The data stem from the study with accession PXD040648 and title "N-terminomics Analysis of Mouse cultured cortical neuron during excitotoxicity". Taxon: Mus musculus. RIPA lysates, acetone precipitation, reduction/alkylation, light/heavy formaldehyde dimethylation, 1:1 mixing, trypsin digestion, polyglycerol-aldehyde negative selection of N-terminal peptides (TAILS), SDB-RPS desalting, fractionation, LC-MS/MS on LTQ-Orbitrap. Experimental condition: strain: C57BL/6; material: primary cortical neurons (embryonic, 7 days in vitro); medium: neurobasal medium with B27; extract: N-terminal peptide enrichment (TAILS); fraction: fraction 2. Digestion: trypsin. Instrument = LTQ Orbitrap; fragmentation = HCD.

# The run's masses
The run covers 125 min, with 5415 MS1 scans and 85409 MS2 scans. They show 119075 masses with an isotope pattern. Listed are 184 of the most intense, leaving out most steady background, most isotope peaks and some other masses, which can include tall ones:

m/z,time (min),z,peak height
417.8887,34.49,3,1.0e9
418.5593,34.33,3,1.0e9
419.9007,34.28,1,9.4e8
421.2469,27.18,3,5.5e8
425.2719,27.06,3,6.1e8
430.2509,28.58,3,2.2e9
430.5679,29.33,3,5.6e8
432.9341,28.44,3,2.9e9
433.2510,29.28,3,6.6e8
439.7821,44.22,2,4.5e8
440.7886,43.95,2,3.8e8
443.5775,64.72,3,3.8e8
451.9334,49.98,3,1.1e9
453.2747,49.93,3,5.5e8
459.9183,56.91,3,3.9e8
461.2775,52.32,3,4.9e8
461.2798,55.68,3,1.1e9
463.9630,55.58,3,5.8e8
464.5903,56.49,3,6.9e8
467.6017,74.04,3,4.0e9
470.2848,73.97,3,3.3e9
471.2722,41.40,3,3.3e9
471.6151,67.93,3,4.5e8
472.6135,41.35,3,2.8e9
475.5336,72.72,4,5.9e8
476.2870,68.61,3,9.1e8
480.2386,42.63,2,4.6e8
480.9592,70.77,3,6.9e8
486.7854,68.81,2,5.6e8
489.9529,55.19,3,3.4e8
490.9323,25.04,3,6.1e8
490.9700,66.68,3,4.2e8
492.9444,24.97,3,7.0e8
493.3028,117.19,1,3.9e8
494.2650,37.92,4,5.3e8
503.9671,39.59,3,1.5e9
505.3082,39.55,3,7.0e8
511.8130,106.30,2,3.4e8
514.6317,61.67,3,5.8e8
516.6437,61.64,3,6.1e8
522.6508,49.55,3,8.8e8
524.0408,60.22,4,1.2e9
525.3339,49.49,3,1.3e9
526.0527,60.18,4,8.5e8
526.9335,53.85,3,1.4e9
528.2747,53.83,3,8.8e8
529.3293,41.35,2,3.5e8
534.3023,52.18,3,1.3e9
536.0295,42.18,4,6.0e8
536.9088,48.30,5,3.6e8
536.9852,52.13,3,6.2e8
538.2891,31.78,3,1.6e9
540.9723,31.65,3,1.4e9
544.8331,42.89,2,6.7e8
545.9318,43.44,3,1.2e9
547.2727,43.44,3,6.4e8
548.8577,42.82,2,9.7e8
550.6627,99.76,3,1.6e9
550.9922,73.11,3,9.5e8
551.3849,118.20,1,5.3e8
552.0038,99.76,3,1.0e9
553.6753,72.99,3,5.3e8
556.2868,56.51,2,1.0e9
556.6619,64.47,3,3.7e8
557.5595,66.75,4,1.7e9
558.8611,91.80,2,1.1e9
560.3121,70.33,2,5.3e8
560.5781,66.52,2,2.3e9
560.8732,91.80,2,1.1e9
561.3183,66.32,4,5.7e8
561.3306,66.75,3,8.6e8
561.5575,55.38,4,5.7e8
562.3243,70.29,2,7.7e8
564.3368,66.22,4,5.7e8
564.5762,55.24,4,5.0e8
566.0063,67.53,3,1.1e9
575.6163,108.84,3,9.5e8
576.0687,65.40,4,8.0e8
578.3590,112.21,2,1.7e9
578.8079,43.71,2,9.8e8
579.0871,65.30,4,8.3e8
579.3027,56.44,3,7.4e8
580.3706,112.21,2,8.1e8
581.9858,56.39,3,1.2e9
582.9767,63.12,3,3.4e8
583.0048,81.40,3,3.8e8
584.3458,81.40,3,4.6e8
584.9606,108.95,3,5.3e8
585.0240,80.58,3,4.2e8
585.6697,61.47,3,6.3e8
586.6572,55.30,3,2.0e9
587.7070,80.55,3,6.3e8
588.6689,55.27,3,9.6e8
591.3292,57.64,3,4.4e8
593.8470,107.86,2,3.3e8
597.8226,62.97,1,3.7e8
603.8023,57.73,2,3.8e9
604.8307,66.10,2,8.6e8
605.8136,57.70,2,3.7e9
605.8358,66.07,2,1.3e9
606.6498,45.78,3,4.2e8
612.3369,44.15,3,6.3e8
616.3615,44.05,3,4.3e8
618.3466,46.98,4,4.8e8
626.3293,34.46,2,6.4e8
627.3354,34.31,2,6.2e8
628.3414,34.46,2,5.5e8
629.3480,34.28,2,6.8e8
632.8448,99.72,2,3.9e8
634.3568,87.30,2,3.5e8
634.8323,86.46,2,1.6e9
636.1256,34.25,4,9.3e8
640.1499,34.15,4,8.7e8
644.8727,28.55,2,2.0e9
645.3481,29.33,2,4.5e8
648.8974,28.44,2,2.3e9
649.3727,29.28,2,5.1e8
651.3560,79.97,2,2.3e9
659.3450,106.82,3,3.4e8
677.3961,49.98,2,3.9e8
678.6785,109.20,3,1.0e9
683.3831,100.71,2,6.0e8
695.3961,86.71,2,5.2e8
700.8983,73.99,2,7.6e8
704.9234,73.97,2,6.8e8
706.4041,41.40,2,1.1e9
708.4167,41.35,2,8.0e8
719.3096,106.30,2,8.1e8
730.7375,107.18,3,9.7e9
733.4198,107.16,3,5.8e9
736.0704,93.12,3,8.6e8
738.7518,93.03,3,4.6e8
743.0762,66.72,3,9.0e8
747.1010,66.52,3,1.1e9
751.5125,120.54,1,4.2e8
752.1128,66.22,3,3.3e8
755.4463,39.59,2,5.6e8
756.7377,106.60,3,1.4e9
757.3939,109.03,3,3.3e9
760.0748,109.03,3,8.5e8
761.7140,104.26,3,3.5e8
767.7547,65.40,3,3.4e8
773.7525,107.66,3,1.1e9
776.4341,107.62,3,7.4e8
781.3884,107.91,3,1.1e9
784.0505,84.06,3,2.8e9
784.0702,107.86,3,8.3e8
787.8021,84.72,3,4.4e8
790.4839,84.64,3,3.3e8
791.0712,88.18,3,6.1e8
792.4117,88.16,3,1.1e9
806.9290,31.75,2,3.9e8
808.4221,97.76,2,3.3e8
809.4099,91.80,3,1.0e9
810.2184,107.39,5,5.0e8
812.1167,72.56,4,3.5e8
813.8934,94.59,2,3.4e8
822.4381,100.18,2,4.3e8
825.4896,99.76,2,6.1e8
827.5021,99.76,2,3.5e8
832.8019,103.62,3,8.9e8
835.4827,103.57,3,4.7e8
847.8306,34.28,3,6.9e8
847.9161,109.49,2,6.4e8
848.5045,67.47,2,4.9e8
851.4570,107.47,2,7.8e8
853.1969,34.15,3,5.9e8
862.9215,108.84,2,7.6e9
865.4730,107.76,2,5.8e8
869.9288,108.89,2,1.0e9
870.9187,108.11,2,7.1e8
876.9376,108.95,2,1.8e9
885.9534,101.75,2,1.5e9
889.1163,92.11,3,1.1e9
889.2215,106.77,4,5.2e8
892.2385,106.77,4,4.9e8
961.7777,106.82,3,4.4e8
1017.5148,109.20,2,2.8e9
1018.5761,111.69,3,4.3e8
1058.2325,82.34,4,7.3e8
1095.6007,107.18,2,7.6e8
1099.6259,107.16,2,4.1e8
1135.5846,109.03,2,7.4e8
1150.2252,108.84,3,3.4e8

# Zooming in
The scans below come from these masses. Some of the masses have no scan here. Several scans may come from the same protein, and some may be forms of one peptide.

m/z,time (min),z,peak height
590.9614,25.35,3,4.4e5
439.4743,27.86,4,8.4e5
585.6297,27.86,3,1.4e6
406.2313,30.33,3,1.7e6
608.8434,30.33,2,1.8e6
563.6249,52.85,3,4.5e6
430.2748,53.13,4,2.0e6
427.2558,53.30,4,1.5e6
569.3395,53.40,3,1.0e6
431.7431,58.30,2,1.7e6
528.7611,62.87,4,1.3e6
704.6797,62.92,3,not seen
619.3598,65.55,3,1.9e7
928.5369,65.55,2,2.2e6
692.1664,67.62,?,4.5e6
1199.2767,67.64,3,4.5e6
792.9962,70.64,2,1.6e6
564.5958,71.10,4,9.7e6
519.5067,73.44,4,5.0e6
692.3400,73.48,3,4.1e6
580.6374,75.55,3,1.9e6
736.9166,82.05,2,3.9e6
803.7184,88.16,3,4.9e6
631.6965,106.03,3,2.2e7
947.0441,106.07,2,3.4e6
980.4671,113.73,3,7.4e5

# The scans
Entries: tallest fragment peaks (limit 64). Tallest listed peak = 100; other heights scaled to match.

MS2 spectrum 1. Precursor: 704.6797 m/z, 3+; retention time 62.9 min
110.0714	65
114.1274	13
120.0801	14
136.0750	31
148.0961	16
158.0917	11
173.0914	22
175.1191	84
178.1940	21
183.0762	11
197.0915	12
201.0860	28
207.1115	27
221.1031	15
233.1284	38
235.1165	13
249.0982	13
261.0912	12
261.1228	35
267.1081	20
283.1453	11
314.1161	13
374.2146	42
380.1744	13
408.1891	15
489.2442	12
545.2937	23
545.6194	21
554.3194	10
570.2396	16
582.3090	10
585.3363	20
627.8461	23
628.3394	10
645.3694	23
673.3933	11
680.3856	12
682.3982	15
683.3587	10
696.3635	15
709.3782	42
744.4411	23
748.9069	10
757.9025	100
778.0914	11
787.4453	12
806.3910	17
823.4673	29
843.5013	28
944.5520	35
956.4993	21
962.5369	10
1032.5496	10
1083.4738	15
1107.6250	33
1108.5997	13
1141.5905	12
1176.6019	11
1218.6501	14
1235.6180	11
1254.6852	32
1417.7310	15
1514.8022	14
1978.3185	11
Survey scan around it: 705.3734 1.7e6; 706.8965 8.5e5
Top candidate: EAMEHPYFYTVVK[Dimethyl]DQAR
Confidence: 90%
Fragment matches: y1 175.1191; y3 374.2146; y4 489.2442; y5 645.3694; y6 744.4411; y7 843.5013; y8 944.5520; y9 1107.6250; y9++ 554.3194; y10 1254.6852; y10++ 627.8461; y11 1417.7310; y11++ 709.3782; y12 1514.8022; y12++ 757.9025; b2 201.0860; y1-NH3 158.0917; y5-NH3 628.3394; y12-H2O++ 748.9069; b2-H2O 183.0762; b3-H2O 314.1161; a2 173.0914; internal PY-CO 233.1284; internal EH-H2O 249.0982; internal ME 261.0912; internal PY 261.1228; internal EH 267.1081; internal PYF 408.1891; Imm-H 110.0714; Imm-F 120.0801; Imm-Y 136.0750

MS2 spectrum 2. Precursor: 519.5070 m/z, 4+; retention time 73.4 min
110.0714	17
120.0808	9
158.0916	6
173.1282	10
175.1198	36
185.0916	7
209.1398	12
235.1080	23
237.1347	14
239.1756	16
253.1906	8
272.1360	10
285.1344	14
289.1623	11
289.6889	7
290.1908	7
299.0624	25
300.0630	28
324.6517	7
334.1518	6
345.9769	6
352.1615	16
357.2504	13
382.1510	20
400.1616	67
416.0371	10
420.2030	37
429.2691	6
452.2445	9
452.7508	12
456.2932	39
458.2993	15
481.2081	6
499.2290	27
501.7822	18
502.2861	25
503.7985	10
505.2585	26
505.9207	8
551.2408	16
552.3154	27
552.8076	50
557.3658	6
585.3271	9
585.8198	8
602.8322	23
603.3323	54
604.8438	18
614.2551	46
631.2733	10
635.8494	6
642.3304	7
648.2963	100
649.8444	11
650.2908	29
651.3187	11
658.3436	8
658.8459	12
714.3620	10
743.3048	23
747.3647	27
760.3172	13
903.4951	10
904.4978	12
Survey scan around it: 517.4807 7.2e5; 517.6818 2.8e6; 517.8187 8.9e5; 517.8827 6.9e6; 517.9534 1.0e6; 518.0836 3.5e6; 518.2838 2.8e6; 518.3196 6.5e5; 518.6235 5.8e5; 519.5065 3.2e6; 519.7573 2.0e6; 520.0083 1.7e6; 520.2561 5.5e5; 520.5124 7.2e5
Top candidate: DFHVDEQTTVK[Dimethyl]VPMMNR
Confidence: 90%
Fragment matches: y1 175.1198; y2 289.1623; y3 420.2030; y4 551.2408; y5 648.2963; y5++ 324.6517; y6 747.3647; y7 903.4951; y7++ 452.2445; y8++ 501.7822; y9++ 552.3154; y10++ 602.8322; b3 400.1616; b4 499.2290; b5 614.2551; b6 743.3048; b12++ 714.3620; y1-NH3 158.0916; y2-NH3 272.1360; y5-NH3 631.2733; y11-NH3++ 658.3436; b3-H2O 382.1510; a2 235.1080; internal HV-CO 209.1398; internal HV 237.1347; internal FH 285.1344; internal HVD 352.1615; internal TVK[Dimethyl] 357.2504; internal TTVK[Dimethyl] 458.2993; internal HVDE 481.2081; Imm-H 110.0714; Imm-F 120.0808; y11-NH3++ isotope 658.8459

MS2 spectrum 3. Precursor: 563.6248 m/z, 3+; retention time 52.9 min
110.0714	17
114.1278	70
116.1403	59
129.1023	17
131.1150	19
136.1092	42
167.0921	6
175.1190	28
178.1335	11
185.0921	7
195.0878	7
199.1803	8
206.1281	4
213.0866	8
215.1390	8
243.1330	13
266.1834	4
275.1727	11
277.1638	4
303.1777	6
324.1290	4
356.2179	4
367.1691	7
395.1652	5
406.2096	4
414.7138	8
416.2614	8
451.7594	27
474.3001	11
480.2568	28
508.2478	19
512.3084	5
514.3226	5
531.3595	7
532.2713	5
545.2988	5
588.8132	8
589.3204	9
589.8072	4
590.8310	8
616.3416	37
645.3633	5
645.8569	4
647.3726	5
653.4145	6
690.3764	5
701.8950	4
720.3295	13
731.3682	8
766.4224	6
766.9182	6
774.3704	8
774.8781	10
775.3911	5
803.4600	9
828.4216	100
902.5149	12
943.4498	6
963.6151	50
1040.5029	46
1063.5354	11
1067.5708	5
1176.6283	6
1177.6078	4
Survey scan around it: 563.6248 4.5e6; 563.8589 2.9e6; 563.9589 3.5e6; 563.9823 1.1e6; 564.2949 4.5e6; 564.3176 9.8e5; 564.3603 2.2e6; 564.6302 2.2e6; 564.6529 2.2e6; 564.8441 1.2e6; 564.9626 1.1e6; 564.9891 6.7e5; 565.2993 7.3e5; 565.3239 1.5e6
Top candidate: [Dimethyl]-LLAEGHPDPDAELQR
Confidence: 90%
Fragment matches: y1 175.1190; y2 303.1777; y3 416.2614; y4 545.2988; y5 616.3416; y6 731.3682; y7 828.4216; y7++ 414.7138; y8 943.4498; y9 1040.5029; y14++ 774.3704; b5 512.3084; a1 114.1278; internal EGH 324.1290; internal AEGH 395.1652; Imm-H 110.0714; y14++ isotope 774.8781

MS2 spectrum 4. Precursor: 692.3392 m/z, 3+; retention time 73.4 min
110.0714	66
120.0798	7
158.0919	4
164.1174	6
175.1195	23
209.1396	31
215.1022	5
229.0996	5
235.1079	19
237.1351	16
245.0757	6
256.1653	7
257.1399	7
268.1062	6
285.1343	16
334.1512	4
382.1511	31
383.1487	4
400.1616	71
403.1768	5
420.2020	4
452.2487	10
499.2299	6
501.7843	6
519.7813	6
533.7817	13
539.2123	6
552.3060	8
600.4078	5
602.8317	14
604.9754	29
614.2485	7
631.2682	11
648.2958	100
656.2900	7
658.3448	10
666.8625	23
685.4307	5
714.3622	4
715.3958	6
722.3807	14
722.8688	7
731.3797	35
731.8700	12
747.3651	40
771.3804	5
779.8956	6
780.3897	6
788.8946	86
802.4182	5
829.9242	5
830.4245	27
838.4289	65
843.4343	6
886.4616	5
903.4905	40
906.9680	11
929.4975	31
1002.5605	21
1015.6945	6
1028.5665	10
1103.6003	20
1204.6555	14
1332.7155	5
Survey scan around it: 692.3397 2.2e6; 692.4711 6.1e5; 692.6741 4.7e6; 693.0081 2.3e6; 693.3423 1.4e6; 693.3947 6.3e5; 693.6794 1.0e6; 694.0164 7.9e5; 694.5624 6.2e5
The same neutral mass as scan 2, at another charge and at about the same time. Shared peaks include that scan's y3, y5, y6, y7, y7++, y8++, y9++ and y10++.
Top candidate: DFHVDEQTTVK[Dimethyl]VPMMNR
Confidence: 90%
Fragment matches: y1 175.1195; y3 420.2020; y5 648.2958; y6 747.3651; y7 903.4905; y7++ 452.2487; y8 1002.5605; y8++ 501.7843; y9 1103.6003; y9++ 552.3060; y10 1204.6555; y10++ 602.8317; y11 1332.7155; y11++ 666.8625; y12++ 731.3797; y13++ 788.8946; y14++ 838.4289; y15+++ 604.9754; b3 400.1616; b4 499.2299; b12++ 714.3622; y1-NH3 158.0919; y3-NH3 403.1768; y5-NH3 631.2682; y7-NH3 886.4616; y11-NH3++ 658.3448; y12-H2O++ 722.3807; y12-NH3++ 722.8688; y13-H2O++ 779.8956; b3-H2O 382.1511; a2 235.1079; internal HV-CO 209.1396; internal VD 215.1022; internal PM 229.0996; internal HV 237.1351; internal DE 245.0757; internal FH-CO 257.1399; internal FH 285.1343; Imm-H 110.0714; Imm-F 120.0798

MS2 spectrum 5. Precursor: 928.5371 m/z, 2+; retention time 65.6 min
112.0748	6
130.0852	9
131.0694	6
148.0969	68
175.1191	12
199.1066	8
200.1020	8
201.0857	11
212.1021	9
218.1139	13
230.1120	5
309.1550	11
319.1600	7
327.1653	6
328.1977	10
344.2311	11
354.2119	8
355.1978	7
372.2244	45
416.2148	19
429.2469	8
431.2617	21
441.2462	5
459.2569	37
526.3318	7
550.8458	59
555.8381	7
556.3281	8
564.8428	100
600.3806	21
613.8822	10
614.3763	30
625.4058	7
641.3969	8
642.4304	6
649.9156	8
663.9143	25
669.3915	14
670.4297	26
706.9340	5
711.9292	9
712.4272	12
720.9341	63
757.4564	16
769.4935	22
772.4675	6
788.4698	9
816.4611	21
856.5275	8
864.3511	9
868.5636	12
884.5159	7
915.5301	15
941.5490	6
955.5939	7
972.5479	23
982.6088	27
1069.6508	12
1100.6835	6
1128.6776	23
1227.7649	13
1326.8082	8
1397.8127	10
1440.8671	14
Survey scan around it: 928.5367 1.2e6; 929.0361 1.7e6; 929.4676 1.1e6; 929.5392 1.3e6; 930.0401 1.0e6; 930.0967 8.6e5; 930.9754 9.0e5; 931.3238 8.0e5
Top candidate: NTK[Dimethyl]SPLFVGK[Dimethyl]VVNPTQA
Confidence: 85%
Fragment matches: y2 218.1139; y3 319.1600; y4 416.2148; y8 884.5159; y9 941.5490; y13 1397.8127; b3 372.2244; b4 459.2569; b6 669.3915; b7 816.4611; b8 915.5301; b9 972.5479; b10 1128.6776; b10++ 564.8428; b11++ 614.3763; b12 1326.8082; b12++ 663.9143; b13 1440.8671; b13++ 720.9341; y2-H2O 200.1020; y2-NH3 201.0857; b3-H2O 354.2119; b3-NH3 355.1978; b4-H2O 441.2462; b10-H2O++ 555.8381; b10-NH3++ 556.3281; b13-H2O++ 711.9292; b13-NH3++ 712.4272; a3 344.2311; a4 431.2617; a6 641.3969; a7 788.4698; a10 1100.6835; internal PT 199.1066; internal NP 212.1021; internal TQ 230.1120; internal PTQ-H2O 309.1550; internal PTQ 327.1653; internal PLFVGK[Dimethyl] 670.4297

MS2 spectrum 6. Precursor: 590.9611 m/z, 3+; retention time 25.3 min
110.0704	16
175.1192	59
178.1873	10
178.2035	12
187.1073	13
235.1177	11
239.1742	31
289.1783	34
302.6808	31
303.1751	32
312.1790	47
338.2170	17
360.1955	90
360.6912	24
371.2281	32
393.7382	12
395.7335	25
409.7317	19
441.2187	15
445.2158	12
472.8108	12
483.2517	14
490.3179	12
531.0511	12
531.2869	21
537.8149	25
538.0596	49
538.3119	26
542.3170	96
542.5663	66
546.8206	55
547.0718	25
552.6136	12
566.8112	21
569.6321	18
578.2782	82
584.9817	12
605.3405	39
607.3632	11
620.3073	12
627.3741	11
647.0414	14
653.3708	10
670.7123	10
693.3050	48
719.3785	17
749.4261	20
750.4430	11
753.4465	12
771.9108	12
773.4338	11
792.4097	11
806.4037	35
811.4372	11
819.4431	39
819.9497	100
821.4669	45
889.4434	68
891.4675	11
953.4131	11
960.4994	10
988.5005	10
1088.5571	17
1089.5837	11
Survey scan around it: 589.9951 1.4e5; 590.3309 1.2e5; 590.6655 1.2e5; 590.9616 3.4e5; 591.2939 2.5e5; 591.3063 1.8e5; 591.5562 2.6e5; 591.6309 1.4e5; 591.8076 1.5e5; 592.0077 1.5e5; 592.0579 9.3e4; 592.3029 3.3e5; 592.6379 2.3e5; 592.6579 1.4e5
Top candidate: DVK[Dimethyl]PHNVM[Oxidation]IDHEHR
Confidence: 85%
Fragment matches: y1 175.1192; y2 312.1790; y3 441.2187; y4 578.2782; y5 693.3050; y6 806.4037; y7 953.4131; b3 371.2281; b5 605.3405; b5++ 303.1751; b6 719.3785; b6++ 360.1955; b7++ 409.7317; b8++ 483.2517; y8-CH4SO 988.5005; a2 187.1073; parent-CH4SO+++ 569.6321; Imm-H 110.0704

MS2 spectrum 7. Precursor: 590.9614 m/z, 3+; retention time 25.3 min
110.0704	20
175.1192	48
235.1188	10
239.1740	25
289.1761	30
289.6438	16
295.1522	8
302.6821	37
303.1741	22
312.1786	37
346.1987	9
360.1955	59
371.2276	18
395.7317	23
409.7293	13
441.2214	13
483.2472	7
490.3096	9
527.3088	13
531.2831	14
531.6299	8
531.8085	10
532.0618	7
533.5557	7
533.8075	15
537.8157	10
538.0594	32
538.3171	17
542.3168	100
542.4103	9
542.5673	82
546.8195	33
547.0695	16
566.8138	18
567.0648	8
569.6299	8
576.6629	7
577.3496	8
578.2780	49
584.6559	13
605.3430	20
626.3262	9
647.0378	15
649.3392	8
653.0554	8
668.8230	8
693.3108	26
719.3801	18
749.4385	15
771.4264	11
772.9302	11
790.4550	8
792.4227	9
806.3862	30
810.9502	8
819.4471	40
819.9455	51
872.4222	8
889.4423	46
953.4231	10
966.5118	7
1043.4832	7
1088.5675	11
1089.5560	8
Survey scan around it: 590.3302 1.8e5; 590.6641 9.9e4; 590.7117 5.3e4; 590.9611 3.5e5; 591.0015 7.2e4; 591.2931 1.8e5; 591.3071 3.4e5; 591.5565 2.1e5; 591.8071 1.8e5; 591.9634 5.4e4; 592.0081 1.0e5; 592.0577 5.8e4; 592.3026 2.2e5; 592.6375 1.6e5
Same precursor as scan 6 and at about the same time. Recurring here: scan 6's b8++, y1, y2, y3, y4, y5, y6 and y7.
Top candidate: DVK[Dimethyl]PHNVM[Oxidation]IDHEHR
Confidence: 85%
Fragment matches: y1 175.1192; y2 312.1786; y3 441.2214; y4 578.2780; y4++ 289.6438; y5 693.3108; y6 806.3862; y7 953.4231; b3 371.2276; b5 605.3430; b5++ 303.1741; b6 719.3801; b6++ 360.1955; b7++ 409.7293; b8++ 483.2472; y2-NH3 295.1522; b9-NH3++ 531.2831; a5 577.3496; parent-CH4SO+++ 569.6299; Imm-H 110.0704

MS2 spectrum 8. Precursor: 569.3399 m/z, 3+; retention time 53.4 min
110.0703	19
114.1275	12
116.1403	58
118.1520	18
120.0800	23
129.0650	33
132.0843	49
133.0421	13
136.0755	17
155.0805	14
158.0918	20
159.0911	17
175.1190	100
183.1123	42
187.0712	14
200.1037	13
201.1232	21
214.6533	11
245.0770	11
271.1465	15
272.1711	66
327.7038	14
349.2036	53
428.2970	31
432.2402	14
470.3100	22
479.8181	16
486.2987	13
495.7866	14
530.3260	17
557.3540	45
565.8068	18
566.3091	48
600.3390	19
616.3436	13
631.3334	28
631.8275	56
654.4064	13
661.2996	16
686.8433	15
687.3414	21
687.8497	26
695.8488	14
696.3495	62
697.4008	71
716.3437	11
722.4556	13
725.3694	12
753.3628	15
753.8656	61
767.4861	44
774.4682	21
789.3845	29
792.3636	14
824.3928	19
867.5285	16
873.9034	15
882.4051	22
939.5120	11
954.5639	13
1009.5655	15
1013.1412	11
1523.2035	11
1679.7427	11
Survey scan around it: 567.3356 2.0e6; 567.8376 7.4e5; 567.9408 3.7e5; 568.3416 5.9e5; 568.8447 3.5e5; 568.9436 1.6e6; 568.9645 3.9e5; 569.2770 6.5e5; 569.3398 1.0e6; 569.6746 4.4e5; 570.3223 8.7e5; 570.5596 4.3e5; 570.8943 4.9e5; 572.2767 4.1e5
Top candidate: [Dimethyl]-MK[Dimethyl]QLPILEPGDK[Dimethyl]PR
Confidence: 90%
Fragment matches: y1 175.1190; y2 272.1711; y3 428.2970; y3++ 214.6533; y5 600.3390; y6 697.4008; y6++ 349.2036; y8 939.5120; b4 557.3540; b5 654.4064; b5++ 327.7038; b6 767.4861; y1-NH3 158.0918; a1 132.0843

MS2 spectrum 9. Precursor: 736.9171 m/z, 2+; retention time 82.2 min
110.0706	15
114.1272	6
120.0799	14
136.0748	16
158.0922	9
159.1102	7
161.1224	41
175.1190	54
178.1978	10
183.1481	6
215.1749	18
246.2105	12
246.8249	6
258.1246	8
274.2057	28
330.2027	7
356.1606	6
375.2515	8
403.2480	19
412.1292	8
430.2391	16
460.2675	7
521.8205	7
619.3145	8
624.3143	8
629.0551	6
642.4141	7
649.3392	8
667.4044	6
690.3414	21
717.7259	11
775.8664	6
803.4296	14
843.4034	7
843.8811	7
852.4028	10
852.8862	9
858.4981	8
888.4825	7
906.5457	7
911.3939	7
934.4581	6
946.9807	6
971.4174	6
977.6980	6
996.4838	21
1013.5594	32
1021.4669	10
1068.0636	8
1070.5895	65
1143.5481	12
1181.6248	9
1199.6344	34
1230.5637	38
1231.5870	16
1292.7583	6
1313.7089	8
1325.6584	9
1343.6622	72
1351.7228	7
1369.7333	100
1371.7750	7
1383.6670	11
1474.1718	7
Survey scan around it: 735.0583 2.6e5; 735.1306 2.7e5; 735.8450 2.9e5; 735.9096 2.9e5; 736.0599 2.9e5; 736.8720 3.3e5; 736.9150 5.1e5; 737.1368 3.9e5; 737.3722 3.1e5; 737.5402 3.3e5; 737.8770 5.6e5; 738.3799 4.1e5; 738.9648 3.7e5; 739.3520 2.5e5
Top candidate: [Dimethyl:2H(4)]-AGIEGPLLASEVER
Confidence: 90%
Fragment matches: y1 175.1190; y5 619.3145; y6 690.3414; y7 803.4296; y9 1013.5594; y11 1199.6344; y13 1369.7333; b2 161.1224; b3 274.2057; b4 403.2480; b5 460.2675; b11 1070.5895; y1-NH3 158.0922; y11-H2O 1181.6248; y13-H2O 1351.7228; a3 246.2105; a4 375.2515

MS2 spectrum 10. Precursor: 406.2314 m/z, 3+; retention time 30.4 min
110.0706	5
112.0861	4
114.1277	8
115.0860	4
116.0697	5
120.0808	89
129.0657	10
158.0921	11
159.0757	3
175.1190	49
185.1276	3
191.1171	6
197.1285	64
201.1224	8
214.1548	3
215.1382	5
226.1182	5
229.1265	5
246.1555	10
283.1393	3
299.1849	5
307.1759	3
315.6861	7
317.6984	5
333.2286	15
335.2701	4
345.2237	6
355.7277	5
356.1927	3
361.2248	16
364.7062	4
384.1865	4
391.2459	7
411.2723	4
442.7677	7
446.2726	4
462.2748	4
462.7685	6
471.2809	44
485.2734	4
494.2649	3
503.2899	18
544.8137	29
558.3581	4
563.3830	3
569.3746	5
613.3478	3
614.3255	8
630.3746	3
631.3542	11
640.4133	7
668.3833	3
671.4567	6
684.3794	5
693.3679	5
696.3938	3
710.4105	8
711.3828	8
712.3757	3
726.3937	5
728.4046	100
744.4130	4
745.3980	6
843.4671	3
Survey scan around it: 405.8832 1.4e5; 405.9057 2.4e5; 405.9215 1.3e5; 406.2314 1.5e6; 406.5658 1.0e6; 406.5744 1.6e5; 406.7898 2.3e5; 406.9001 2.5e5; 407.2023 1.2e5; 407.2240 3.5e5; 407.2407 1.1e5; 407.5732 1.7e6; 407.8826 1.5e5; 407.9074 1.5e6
Top candidate: GAFGK[Dimethyl]PQGTVAR
Confidence: 90%
Fragment matches: y1 175.1190; y2 246.1555; y3 345.2237; y4 446.2726; y5 503.2899; y6 631.3542; y7 728.4046; y7++ 364.7062; y8++ 442.7677; y9++ 471.2809; y10++ 544.8137; b2 129.0657; y1-NH3 158.0921; y2-NH3 229.1265; y6-H2O 613.3478; y6-NH3 614.3255; y6-H2O++ 307.1759; y7-NH3 711.3828; y7-NH3++ 356.1927; y9-H2O++ 462.2748; y9-NH3++ 462.7685; internal GT 159.0757; internal TV 201.1224; internal GK[Dimethyl] 214.1548; internal PQ 226.1182; internal PQG 283.1393; internal FGK[Dimethyl] 361.2248; internal PQGT 384.1865; Imm-R-NH3 112.0861; Imm-F 120.0808

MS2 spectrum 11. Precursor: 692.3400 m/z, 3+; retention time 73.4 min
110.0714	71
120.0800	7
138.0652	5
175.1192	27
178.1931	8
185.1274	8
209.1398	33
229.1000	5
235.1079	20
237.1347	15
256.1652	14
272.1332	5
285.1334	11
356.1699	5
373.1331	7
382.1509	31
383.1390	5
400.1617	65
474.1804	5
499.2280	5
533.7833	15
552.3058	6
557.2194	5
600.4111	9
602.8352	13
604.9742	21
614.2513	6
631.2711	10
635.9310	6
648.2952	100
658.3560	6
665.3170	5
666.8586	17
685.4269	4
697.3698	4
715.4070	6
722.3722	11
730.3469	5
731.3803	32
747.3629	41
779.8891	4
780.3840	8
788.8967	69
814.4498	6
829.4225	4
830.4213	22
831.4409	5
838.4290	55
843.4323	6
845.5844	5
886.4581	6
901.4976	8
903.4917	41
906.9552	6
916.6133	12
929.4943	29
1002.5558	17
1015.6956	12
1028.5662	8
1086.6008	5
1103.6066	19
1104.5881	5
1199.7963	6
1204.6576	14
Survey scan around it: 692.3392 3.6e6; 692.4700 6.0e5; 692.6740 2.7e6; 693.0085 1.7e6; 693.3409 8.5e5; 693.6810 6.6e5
The same neutral mass as scan 2, at another charge and at about the same time. Recurring here: that scan's b4, b5, y1, y5, y6, y7, y9++ and y10++.
Top candidate: DFHVDEQTTVK[Dimethyl]VPMMNR
Confidence: 90%
Fragment matches: y1 175.1192; y5 648.2952; y6 747.3629; y7 903.4917; y8 1002.5558; y9 1103.6066; y9++ 552.3058; y10 1204.6576; y10++ 602.8352; y11++ 666.8586; y12++ 731.3803; y13++ 788.8967; y14++ 838.4290; y15++ 906.9552; y15+++ 604.9742; b3 400.1617; b4 499.2280; b5 614.2513; y2-NH3 272.1332; y5-NH3 631.2711; y6-NH3 730.3469; y7-NH3 886.4581; y12-H2O++ 722.3722; y13-H2O++ 779.8891; y13-NH3++ 780.3840; y14-H2O++ 829.4225; b3-H2O 382.1509; a2 235.1079; internal HV-CO 209.1398; internal PM 229.1000; internal HV 237.1347; internal FH 285.1334; internal DEQ 373.1331; internal DEQT 474.1804; Imm-H 110.0714; Imm-F 120.0800

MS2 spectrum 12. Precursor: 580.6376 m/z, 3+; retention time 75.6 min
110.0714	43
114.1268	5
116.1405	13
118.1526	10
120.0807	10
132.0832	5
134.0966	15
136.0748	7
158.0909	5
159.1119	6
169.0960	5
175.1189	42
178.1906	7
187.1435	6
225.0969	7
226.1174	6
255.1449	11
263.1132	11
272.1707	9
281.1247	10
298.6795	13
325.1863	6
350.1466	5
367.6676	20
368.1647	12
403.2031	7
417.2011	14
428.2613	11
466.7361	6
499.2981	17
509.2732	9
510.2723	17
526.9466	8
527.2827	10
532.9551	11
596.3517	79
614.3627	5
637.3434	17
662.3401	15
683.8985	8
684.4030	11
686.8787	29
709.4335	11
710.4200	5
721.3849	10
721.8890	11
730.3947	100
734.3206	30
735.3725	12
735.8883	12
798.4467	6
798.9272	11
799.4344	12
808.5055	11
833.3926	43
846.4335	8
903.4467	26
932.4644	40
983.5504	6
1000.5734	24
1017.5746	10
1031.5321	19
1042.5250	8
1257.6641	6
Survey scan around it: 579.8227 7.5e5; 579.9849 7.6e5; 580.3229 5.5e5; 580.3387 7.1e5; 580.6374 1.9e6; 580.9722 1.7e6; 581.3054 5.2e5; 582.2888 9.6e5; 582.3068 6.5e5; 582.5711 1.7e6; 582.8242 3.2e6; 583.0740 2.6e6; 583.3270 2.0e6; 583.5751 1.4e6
Top candidate: [Acetyl]-THSVTLRGPSPWGFR
Confidence: 99%
Fragment matches: y1 175.1189; y5 662.3401; y7 846.4335; y8 903.4467; y11++ 637.3434; y12++ 686.8787; y13++ 730.3947; y14++ 798.9272; y14+++ 532.9551; b2 281.1247; y1-NH3 158.0909; y9-NH3 1042.5250; y13-H2O++ 721.3849; b2-H2O 263.1132; b3-H2O 350.1466; internal TLRG 428.2613; Imm-H 110.0714; Imm-F 120.0807; y13-H2O++ isotope 721.8890; y14++ isotope 799.4344

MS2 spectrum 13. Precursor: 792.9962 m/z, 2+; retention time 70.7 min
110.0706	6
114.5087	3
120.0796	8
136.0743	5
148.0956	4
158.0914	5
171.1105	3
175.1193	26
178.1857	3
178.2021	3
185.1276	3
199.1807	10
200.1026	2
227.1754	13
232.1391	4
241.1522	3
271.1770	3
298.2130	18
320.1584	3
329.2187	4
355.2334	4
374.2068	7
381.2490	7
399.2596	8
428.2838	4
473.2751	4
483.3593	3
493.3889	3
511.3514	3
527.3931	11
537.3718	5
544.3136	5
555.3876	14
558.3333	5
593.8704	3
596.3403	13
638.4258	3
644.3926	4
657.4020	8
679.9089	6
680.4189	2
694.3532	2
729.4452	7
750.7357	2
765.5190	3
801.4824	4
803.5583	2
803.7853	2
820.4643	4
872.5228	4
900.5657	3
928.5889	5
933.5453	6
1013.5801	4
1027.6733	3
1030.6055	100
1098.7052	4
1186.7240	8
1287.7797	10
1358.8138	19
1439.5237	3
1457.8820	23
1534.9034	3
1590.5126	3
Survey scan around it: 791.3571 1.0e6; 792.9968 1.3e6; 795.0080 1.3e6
Top candidate: [Dimethyl]-IVGTK[Dimethyl]PLYVALAQR
Confidence: 90%
Fragment matches: y1 175.1193; y5 558.3333; y6 657.4020; y7 820.4643; y8 933.5453; y9 1030.6055; y10 1186.7240; y10++ 593.8704; y11 1287.7797; y11++ 644.3926; b3 298.2130; b4 399.2596; b5 555.3876; b7 765.5190; b8 928.5889; b10 1098.7052; y1-NH3 158.0914; y9-NH3 1013.5801; b4-H2O 381.2490; b5-H2O 537.3718; a5 527.3931; internal AL 185.1276; internal AQ 200.1026; internal TK[Dimethyl]P 355.2334; internal PLY 374.2068; internal PLYV 473.2751; internal PLYVA 544.3136; Imm-Y 136.0743

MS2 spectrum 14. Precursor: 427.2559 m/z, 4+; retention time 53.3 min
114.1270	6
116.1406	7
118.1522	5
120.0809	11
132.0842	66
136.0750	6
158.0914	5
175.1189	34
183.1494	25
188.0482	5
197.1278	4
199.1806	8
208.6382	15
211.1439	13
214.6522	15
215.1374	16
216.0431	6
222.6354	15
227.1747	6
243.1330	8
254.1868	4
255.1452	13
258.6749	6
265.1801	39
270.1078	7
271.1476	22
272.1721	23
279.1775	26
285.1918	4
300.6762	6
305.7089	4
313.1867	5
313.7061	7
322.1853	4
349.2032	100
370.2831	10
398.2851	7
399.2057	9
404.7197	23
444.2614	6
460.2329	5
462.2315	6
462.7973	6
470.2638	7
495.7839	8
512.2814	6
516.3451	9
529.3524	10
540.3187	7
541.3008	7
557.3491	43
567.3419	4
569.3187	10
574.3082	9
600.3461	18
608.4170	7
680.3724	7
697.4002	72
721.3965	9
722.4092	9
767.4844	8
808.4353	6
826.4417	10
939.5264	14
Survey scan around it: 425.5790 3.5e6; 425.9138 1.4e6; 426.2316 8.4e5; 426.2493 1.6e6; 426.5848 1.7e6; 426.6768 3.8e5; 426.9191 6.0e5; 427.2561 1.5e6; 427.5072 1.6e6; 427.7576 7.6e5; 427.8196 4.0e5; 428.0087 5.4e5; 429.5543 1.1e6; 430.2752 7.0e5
Same neutral mass as scan 8, at another charge and at about the same time. Shared peaks include scan 8's b6, y1, y2, y3++, y5, y6, y6++ and y8.
Top candidate: [Dimethyl]-MK[Dimethyl]QLPILEPGDK[Dimethyl]PR
Confidence: 90%
Fragment matches: y1 175.1189; y2 272.1721; y3++ 214.6522; y5 600.3461; y5++ 300.6762; y6 697.4002; y6++ 349.2032; y7 826.4417; y8 939.5264; y8++ 470.2638; b3 444.2614; b3++ 222.6354; b4 557.3491; b4++ 279.1775; b6 767.4844; y1-NH3 158.0914; y2-NH3 255.1452; y6-NH3 680.3724; y7-H2O 808.4353; y7-H2O++ 404.7197; b4-NH3 540.3187; a1 132.0842; a4 529.3524; internal LP-CO 183.1494; internal IL-CO 199.1806; internal LP 211.1439; internal LE-CO 215.1374; internal IL 227.1747; internal LE 243.1330; internal K[Dimethyl]P 254.1868; internal PGD 270.1078; internal K[Dimethyl]Q 285.1918

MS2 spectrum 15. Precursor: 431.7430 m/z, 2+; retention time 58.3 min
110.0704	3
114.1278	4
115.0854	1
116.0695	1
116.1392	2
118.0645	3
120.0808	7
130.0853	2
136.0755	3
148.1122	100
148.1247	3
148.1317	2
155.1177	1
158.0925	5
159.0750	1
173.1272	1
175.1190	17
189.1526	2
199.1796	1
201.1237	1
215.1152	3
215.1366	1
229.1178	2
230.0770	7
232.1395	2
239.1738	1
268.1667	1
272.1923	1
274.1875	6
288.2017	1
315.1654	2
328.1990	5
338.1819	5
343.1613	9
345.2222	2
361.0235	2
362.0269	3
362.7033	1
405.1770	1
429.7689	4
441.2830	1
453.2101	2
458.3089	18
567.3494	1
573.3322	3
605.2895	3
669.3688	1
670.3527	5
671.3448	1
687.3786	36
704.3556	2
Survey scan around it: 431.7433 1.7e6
Top candidate: [Dimethyl]-FNDILGR
Confidence: 90%
Fragment matches: y1 175.1190; y2 232.1395; y3 345.2222; y4 458.3089; y5 573.3322; y6 687.3786; b3 405.1770; y1-NH3 158.0925; y2-NH3 215.1152; y3-NH3 328.1990; y4-NH3 441.2830; y6-H2O 669.3688; b6-H2O 670.3527; b6-NH3 671.3448; a1 148.1122; internal DI-CO 201.1237; internal DI 229.1178; internal ND 230.0770; internal NDI 343.1613; Imm-F 120.0808

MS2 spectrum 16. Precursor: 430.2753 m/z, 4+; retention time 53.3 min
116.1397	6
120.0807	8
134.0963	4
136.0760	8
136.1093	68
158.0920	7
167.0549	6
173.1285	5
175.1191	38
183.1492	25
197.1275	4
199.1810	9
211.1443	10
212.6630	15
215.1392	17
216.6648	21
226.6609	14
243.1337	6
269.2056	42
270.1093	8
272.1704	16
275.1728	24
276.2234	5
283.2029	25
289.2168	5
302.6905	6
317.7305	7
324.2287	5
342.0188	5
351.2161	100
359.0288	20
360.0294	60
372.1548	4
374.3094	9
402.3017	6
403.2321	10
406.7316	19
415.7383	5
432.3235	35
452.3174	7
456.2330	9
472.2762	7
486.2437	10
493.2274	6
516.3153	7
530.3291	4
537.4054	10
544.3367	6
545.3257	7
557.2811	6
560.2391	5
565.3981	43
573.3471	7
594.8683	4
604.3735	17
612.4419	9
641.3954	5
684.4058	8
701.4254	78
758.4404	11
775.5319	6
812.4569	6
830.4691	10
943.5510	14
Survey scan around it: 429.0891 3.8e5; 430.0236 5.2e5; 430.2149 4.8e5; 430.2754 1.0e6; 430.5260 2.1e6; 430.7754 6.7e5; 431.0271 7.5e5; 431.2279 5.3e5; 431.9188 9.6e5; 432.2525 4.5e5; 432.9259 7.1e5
Top candidate: [Dimethyl:2H(4)]-MK[Dimethyl:2H(4)]QLPILEPGDK[Dimethyl:2H(4)]PR
Confidence: 90%
Fragment matches: y1 175.1191; y2 272.1704; y3 432.3235; y3++ 216.6648; y5 604.3735; y5++ 302.6905; y6 701.4254; y6++ 351.2161; y7 830.4691; y7++ 415.7383; y8 943.5510; y8++ 472.2762; b3 452.3174; b3++ 226.6609; b4 565.3981; b4++ 283.2029; b6 775.5319; y1-NH3 158.0920; y4-NH3 530.3291; y6-NH3 684.4058; y7-H2O 812.4569; y7-H2O++ 406.7316; a1 136.1093; a4 537.4054; internal LP-CO 183.1492; internal LP 211.1443; internal LE-CO 215.1392; internal LE 243.1337; internal PGD 270.1093; internal K[Dimethyl:2H(4)]Q 289.2168; internal LPI 324.2287; internal K[Dimethyl:2H(4)]QL 402.3017

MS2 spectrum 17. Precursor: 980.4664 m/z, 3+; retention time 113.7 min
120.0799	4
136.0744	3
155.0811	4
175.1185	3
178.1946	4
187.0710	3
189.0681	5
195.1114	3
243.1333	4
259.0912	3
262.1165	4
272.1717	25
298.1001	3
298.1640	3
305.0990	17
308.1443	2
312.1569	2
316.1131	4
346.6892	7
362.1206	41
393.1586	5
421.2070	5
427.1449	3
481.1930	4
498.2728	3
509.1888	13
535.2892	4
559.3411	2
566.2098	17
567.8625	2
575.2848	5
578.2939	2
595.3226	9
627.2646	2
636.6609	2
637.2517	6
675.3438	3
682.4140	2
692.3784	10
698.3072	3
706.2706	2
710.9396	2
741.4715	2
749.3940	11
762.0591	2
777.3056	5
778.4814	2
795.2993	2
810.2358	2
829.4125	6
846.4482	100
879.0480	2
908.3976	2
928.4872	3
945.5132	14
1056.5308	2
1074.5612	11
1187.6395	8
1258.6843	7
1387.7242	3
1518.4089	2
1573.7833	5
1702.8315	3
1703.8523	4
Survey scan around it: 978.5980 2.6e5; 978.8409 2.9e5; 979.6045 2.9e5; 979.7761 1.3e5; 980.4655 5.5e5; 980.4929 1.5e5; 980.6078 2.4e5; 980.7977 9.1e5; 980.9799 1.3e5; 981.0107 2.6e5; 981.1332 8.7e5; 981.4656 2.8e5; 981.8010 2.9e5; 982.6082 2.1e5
Top candidate: [Acetyl]-MMGFGASALESIEGEEALEVPGPPPEPR
Confidence: 99%
Fragment matches: y1 175.1185; y2 272.1717; y4 498.2728; y5 595.3226; y5++ 298.1640; y6 692.3784; y6++ 346.6892; y7 749.3940; y8 846.4482; y9 945.5132; y10 1074.5612; y11 1187.6395; y12 1258.6843; y13 1387.7242; y15 1573.7833; y16 1702.8315; b2 305.0990; b3 362.1206; b4 509.1888; b5 566.2098; b6 637.2517; b9 908.3976; y5-NH3 578.2939; y6-NH3 675.3438; y8-NH3 829.4125; y9-NH3 928.4872; b7-H2O 706.2706; b8-H2O 777.3056; a4 481.1930; internal PG 155.0811; internal EG 187.0710; internal MG 189.0681; internal PP 195.1114; internal LE 243.1333; internal EE 259.0912; internal GFG 262.1165; internal EGE 316.1131; internal MGFG 393.1586; internal PPPE 421.2070; internal PGPPPE 575.2848; Imm-F 120.0799

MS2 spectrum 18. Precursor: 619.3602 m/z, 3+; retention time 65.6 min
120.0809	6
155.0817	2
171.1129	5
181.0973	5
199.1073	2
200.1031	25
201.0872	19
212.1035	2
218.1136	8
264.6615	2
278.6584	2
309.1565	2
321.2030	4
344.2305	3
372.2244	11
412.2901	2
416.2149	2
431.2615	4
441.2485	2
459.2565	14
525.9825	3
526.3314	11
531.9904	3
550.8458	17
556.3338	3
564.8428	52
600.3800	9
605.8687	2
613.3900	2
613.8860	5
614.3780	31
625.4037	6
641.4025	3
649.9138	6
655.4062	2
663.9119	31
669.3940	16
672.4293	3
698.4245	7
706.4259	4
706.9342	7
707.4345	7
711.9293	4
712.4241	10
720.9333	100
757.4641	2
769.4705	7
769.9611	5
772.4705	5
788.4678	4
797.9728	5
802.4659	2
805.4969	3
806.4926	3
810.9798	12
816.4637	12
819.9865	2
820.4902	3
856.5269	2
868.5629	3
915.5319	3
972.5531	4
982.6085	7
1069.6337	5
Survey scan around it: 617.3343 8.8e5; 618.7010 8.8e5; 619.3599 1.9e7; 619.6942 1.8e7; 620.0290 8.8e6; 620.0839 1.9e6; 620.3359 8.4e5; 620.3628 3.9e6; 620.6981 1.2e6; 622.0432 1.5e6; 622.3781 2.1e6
Same neutral mass as scan 5, in a different charge state and at about the same time. The peaks in common include that scan's b8, b9, b10++, b11++, b12++, b13++, y2 and y4.
Top candidate: NTK[Dimethyl]SPLFVGK[Dimethyl]VVNPTQA
Confidence: 85%
Fragment matches: y2 218.1136; y4 416.2149; b3 372.2244; b4 459.2565; b5++ 278.6584; b6 669.3940; b7 816.4637; b8 915.5319; b9 972.5531; b10++ 564.8428; b11++ 614.3780; b12++ 663.9119; b13++ 720.9333; b15++ 819.9865; y2-H2O 200.1031; y2-NH3 201.0872; b4-H2O 441.2485; b10-NH3++ 556.3338; b11-NH3++ 605.8687; b13-H2O++ 711.9293; b13-NH3++ 712.4241; b15-H2O++ 810.9798; a3 344.2305; a4 431.2615; a6 641.4025; a7 788.4678; internal PT-CO 171.1129; internal PT-H2O 181.0973; internal PT 199.1073; internal NP 212.1035; internal VGK[Dimethyl]V 412.2901; Imm-F 120.0809; b15++ isotope 820.4902

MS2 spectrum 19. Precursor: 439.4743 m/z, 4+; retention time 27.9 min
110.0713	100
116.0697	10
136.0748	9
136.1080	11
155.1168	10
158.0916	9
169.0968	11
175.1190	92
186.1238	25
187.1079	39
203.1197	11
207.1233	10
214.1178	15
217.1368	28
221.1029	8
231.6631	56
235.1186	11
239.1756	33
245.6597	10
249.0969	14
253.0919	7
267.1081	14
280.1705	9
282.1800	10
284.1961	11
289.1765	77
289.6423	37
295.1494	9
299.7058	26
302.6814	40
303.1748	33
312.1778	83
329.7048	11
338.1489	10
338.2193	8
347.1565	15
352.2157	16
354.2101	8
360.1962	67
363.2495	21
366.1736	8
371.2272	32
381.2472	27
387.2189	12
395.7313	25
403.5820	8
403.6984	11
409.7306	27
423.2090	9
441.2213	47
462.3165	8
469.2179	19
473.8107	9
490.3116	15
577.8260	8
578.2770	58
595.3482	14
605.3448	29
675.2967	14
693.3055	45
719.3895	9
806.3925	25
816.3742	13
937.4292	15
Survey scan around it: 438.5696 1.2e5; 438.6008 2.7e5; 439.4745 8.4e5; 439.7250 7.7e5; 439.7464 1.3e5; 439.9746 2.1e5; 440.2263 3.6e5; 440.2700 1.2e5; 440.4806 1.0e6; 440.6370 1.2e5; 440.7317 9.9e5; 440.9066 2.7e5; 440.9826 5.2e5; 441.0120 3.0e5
Against scan 6, the neutral mass is about 15.99 Da lighter. The peaks in common include scan 6's b6++, b7++, y1, y2, y3, y4, y5 and y6. Moved by the same mass: that scan's y7 to 937.4292.
Top candidate: DVK[Dimethyl]PHNVMIDHEHR
Confidence: 85%
Fragment matches: y1 175.1190; y2 312.1778; y3 441.2213; y4 578.2770; y4++ 289.6423; y5 693.3055; y5++ 347.1565; y6 806.3925; y6++ 403.6984; y7 937.4292; y7++ 469.2179; b3 371.2272; b5 605.3448; b5++ 303.1748; b6 719.3895; b6++ 360.1962; b7++ 409.7306; y1-NH3 158.0916; y2-NH3 295.1494; y3-H2O 423.2090; y5-H2O 675.2967; y5-H2O++ 338.1489; a2 187.1079; internal NV-CO 186.1238; internal PH-CO 207.1233; internal NV 214.1178; internal PH 235.1186; internal HE-H2O 249.0969; internal DH 253.0919; internal HE 267.1081; internal VK[Dimethyl]PH 490.3116; Imm-H 110.0713

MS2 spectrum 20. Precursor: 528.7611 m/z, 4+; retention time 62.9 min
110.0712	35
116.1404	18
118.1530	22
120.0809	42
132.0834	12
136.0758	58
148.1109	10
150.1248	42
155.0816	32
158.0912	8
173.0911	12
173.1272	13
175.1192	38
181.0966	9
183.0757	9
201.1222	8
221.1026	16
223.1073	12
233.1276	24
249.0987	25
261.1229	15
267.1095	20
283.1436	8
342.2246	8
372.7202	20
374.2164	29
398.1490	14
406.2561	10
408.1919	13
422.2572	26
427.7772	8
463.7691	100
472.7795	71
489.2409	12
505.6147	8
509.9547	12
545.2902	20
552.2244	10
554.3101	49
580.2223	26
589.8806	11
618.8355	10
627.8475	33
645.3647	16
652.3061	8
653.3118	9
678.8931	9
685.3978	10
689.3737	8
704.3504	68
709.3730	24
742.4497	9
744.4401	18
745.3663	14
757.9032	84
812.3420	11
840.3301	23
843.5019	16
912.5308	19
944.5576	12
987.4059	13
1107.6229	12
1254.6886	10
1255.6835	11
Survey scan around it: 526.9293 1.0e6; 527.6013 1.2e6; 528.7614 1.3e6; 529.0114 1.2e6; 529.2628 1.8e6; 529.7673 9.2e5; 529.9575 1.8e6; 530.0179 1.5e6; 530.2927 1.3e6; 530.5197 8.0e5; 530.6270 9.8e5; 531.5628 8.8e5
The same neutral mass as scan 1, in a different charge state and at about the same time. Recurring here: that scan's y7, y8, y9, y9++, y10, y10++, y11++ and y12++.
Top candidate: EAMEHPYFYTVVK[Dimethyl]DQAR
Confidence: 90%
Fragment matches: y1 175.1192; y3 374.2164; y4 489.2409; y5 645.3647; y6 744.4401; y6++ 372.7202; y7 843.5019; y7++ 422.2572; y8 944.5576; y8++ 472.7795; y9 1107.6229; y9++ 554.3101; y10 1254.6886; y10++ 627.8475; y11++ 709.3730; y12++ 757.9032; y12+++ 505.6147; y1-NH3 158.0912; y8-H2O++ 463.7691; y10-H2O++ 618.8355; b2-H2O 183.0757; b5-H2O 580.2223; b7-H2O 840.3301; b8-H2O 987.4059; a2 173.0911; internal TV-CO 173.1272; internal TV 201.1222; internal PY-CO 233.1276; internal EH-H2O 249.0987; internal PY 261.1229; internal EH 267.1095; internal MEH 398.1490; internal PYF 408.1919; Imm-H 110.0712; Imm-F 120.0809; Imm-Y 136.0758; y10 isotope 1255.6835

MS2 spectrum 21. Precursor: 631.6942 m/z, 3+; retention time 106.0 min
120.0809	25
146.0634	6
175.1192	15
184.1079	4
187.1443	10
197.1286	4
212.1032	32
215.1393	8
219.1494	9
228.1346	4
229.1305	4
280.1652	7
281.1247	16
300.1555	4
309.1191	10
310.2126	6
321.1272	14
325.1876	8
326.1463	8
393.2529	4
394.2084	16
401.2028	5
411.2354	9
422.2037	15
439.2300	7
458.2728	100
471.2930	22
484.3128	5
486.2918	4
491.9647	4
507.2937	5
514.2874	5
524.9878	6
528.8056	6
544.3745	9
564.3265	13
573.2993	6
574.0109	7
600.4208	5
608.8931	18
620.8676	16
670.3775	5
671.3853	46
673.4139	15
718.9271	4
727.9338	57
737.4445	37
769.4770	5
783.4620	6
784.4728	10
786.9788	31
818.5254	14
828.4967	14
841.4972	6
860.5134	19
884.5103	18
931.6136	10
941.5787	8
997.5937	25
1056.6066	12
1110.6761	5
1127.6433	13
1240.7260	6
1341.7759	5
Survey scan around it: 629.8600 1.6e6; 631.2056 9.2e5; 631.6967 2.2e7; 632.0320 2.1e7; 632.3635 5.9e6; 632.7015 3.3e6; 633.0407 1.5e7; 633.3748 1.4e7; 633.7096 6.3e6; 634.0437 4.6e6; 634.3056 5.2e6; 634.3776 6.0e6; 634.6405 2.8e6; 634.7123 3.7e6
Top candidate: GGPNIITLADIVK[Dimethyl]DPVSR
Confidence: 90%
Fragment matches: y1 175.1192; y4 458.2728; y5 573.2993; y7 828.4967; y8 941.5787; y8++ 471.2930; y9 1056.6066; y9++ 528.8056; y10 1127.6433; y10++ 564.3265; y11 1240.7260; y11++ 620.8676; y12 1341.7759; y12++ 671.3853; y13++ 727.9338; y14++ 784.4728; y15++ 841.4972; b3 212.1032; b4 326.1463; b5 439.2300; y13-H2O++ 718.9271; b4-NH3 309.1191; b5-NH3 422.2037; a3 184.1079; a5 411.2354; internal IT-CO 187.1443; internal PV 197.1286; internal IT 215.1393; internal NI 228.1346; internal LAD 300.1555; internal PNI 325.1876; internal TLAD 401.2028; internal DIVK[Dimethyl] 484.3128

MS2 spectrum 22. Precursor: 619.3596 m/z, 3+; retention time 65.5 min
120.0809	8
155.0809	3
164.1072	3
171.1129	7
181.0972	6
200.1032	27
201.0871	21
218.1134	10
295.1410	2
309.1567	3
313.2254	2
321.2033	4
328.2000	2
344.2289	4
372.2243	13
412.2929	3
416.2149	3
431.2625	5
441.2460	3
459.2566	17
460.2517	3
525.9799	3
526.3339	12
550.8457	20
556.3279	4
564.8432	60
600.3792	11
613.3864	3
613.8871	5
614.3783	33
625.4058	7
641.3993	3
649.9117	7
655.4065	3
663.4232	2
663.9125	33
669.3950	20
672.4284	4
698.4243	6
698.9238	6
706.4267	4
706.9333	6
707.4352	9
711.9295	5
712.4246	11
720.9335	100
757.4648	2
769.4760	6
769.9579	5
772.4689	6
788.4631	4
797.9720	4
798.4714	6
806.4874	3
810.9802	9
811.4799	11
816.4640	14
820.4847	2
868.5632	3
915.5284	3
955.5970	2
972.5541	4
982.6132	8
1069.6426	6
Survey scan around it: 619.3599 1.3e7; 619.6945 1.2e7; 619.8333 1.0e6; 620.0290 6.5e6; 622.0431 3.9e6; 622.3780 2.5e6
The same precursor as scan 18 and at about the same time. Shared peaks include that scan's b8, b9, b10++, b11++, b12++, b13++, y2 and y4.
Top candidate: NTK[Dimethyl]SPLFVGK[Dimethyl]VVNPTQA
Confidence: 85%
Fragment matches: y2 218.1134; y4 416.2149; b3 372.2243; b4 459.2566; b6 669.3950; b7 816.4640; b8 915.5284; b9 972.5541; b10++ 564.8432; b11++ 614.3783; b12++ 663.9125; b13++ 720.9335; y2-H2O 200.1032; y2-NH3 201.0871; b4-H2O 441.2460; b10-NH3++ 556.3279; b13-H2O++ 711.9295; b13-NH3++ 712.4246; b15-H2O++ 810.9802; a3 344.2289; a4 431.2625; a6 641.3993; a7 788.4631; internal VGK[Dimethyl] 313.2254; internal VGK[Dimethyl]V 412.2929; Imm-F 120.0809; b15-H2O++ isotope 811.4799

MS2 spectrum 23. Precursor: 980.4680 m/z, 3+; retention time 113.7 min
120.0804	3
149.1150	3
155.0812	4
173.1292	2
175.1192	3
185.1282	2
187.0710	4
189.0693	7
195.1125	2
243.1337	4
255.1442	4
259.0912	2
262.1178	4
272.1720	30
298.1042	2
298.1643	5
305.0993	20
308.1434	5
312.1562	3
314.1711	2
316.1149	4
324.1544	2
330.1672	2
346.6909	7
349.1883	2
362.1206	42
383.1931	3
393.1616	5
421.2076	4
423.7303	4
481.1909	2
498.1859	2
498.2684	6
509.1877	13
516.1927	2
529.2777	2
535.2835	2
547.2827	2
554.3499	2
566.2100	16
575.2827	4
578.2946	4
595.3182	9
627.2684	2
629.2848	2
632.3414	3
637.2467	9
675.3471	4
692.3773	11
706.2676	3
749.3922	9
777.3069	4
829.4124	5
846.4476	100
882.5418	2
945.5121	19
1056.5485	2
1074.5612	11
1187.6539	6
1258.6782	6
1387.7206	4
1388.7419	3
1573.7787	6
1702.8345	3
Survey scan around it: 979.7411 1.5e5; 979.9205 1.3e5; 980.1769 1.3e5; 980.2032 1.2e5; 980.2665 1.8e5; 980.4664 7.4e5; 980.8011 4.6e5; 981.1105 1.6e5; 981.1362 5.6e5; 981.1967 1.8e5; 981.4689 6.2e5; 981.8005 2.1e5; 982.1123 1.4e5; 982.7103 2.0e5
The same precursor as scan 17 and at about the same time. Shared peaks include scan 17's y8, y9, y10, y11, y12, y13, y15 and y16.
Top candidate: [Acetyl]-MMGFGASALESIEGEEALEVPGPPPEPR
Confidence: 99%
Fragment matches: y1 175.1192; y2 272.1720; y4 498.2684; y5 595.3182; y5++ 298.1643; y6 692.3773; y6++ 346.6909; y7 749.3922; y8 846.4476; y8++ 423.7303; y9 945.5121; y10 1074.5612; y11 1187.6539; y12 1258.6782; y13 1387.7206; y15 1573.7787; y16 1702.8345; b2 305.0993; b3 362.1206; b4 509.1877; b5 566.2100; b6 637.2467; y2-NH3 255.1442; y5-NH3 578.2946; y6-NH3 675.3471; y8-NH3 829.4124; y10-H2O 1056.5485; b7-H2O 706.2676; b8-H2O 777.3069; a4 481.1909; internal PG 155.0812; internal AL 185.1282; internal EG 187.0710; internal MG 189.0693; internal PP 195.1125; internal LE 243.1337; internal EE 259.0912; internal GFG 262.1178; internal EGE-H2O 298.1042; internal LES-H2O 312.1562; internal ALE 314.1711; internal EGE 316.1149; internal PPE 324.1544; internal LES 330.1672; internal PGPP 349.1883; internal EVPG 383.1931; internal MGFG 393.1616; internal PPPE 421.2076; internal PGPPPE 575.2827; Imm-F 120.0804

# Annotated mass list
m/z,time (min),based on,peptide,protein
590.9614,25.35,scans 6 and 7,DVK[Dimethyl]PHNVM[Oxidation]IDHEHR,Csnk2a1
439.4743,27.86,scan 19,DVK[Dimethyl]PHNVMIDHEHR,Csnk2a1
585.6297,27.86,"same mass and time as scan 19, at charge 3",DVK[Dimethyl]PHNVMIDHEHR,Csnk2a1
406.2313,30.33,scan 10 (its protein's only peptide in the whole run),GAFGK[Dimethyl]PQGTVAR,Rpl10l (or a close relative) (rests on one peptide)
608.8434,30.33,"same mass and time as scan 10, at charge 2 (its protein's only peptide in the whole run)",GAFGK[Dimethyl]PQGTVAR,Rpl10l (or a close relative) (rests on one peptide)
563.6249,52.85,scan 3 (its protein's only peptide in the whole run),[Dimethyl]-LLAEGHPDPDAELQR,Rbm25 (rests on one peptide)
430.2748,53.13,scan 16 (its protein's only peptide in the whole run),[Dimethyl:2H(4)]-MK[Dimethyl:2H(4)]QLPILEPGDK[Dimethyl:2H(4)]PR,Rabepk (rests on one peptide)
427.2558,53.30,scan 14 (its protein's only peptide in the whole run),[Dimethyl]-MK[Dimethyl]QLPILEPGDK[Dimethyl]PR,Rabepk (rests on one peptide)
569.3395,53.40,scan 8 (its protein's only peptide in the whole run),[Dimethyl]-MK[Dimethyl]QLPILEPGDK[Dimethyl]PR,Rabepk (rests on one peptide)
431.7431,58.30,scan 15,[Dimethyl]-FNDILGR,Csnk2a1
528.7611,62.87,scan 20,EAMEHPYFYTVVK[Dimethyl]DQAR,Csnk2a1
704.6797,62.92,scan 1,EAMEHPYFYTVVK[Dimethyl]DQAR,Csnk2a1
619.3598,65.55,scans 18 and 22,NTK[Dimethyl]SPLFVGK[Dimethyl]VVNPTQA,"SERPINA1 of Bos taurus, a contaminant"
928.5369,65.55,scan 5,NTK[Dimethyl]SPLFVGK[Dimethyl]VVNPTQA,"SERPINA1 of Bos taurus, a contaminant"
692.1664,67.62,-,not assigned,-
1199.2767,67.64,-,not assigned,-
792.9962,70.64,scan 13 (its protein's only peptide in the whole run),[Dimethyl]-IVGTK[Dimethyl]PLYVALAQR,Pabpc1l (rests on one peptide)
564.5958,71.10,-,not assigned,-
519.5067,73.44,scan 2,DFHVDEQTTVK[Dimethyl]VPMMNR,"SERPINA1 of Bos taurus, a contaminant"
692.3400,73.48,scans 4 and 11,DFHVDEQTTVK[Dimethyl]VPMMNR,"SERPINA1 of Bos taurus, a contaminant"
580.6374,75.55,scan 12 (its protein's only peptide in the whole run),[Acetyl]-THSVTLRGPSPWGFR,Pdlim4 (rests on one peptide)
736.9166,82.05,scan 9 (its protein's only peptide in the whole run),[Dimethyl:2H(4)]-AGIEGPLLASEVER,Son (rests on one peptide)
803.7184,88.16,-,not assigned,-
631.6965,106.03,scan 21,GGPNIITLADIVK[Dimethyl]DPVSR,Csnk2a1
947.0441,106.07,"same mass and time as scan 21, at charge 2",GGPNIITLADIVK[Dimethyl]DPVSR,Csnk2a1
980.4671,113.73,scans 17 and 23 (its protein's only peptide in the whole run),[Acetyl]-MMGFGASALESIEGEEALEVPGPPPEPR,Ppp1r35 (rests on one peptide)

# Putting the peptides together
- Scans 1, 6, 7, 15, 19, 20 and 21: 4 peptides of Casein kinase II subunit alpha (Csnk2a1, Q60737). These scans cover residues 90-107, 156-169, 269-275 and 317-333 of its 391 residues.
- Scans 2, 4, 5, 11, 18 and 22: 2 peptides of Alpha-1-antiproteinase (SERPINA1, P34955, Bos taurus), a common contaminant. These scans cover residues 229-245 and 400-416 of its 416 residues.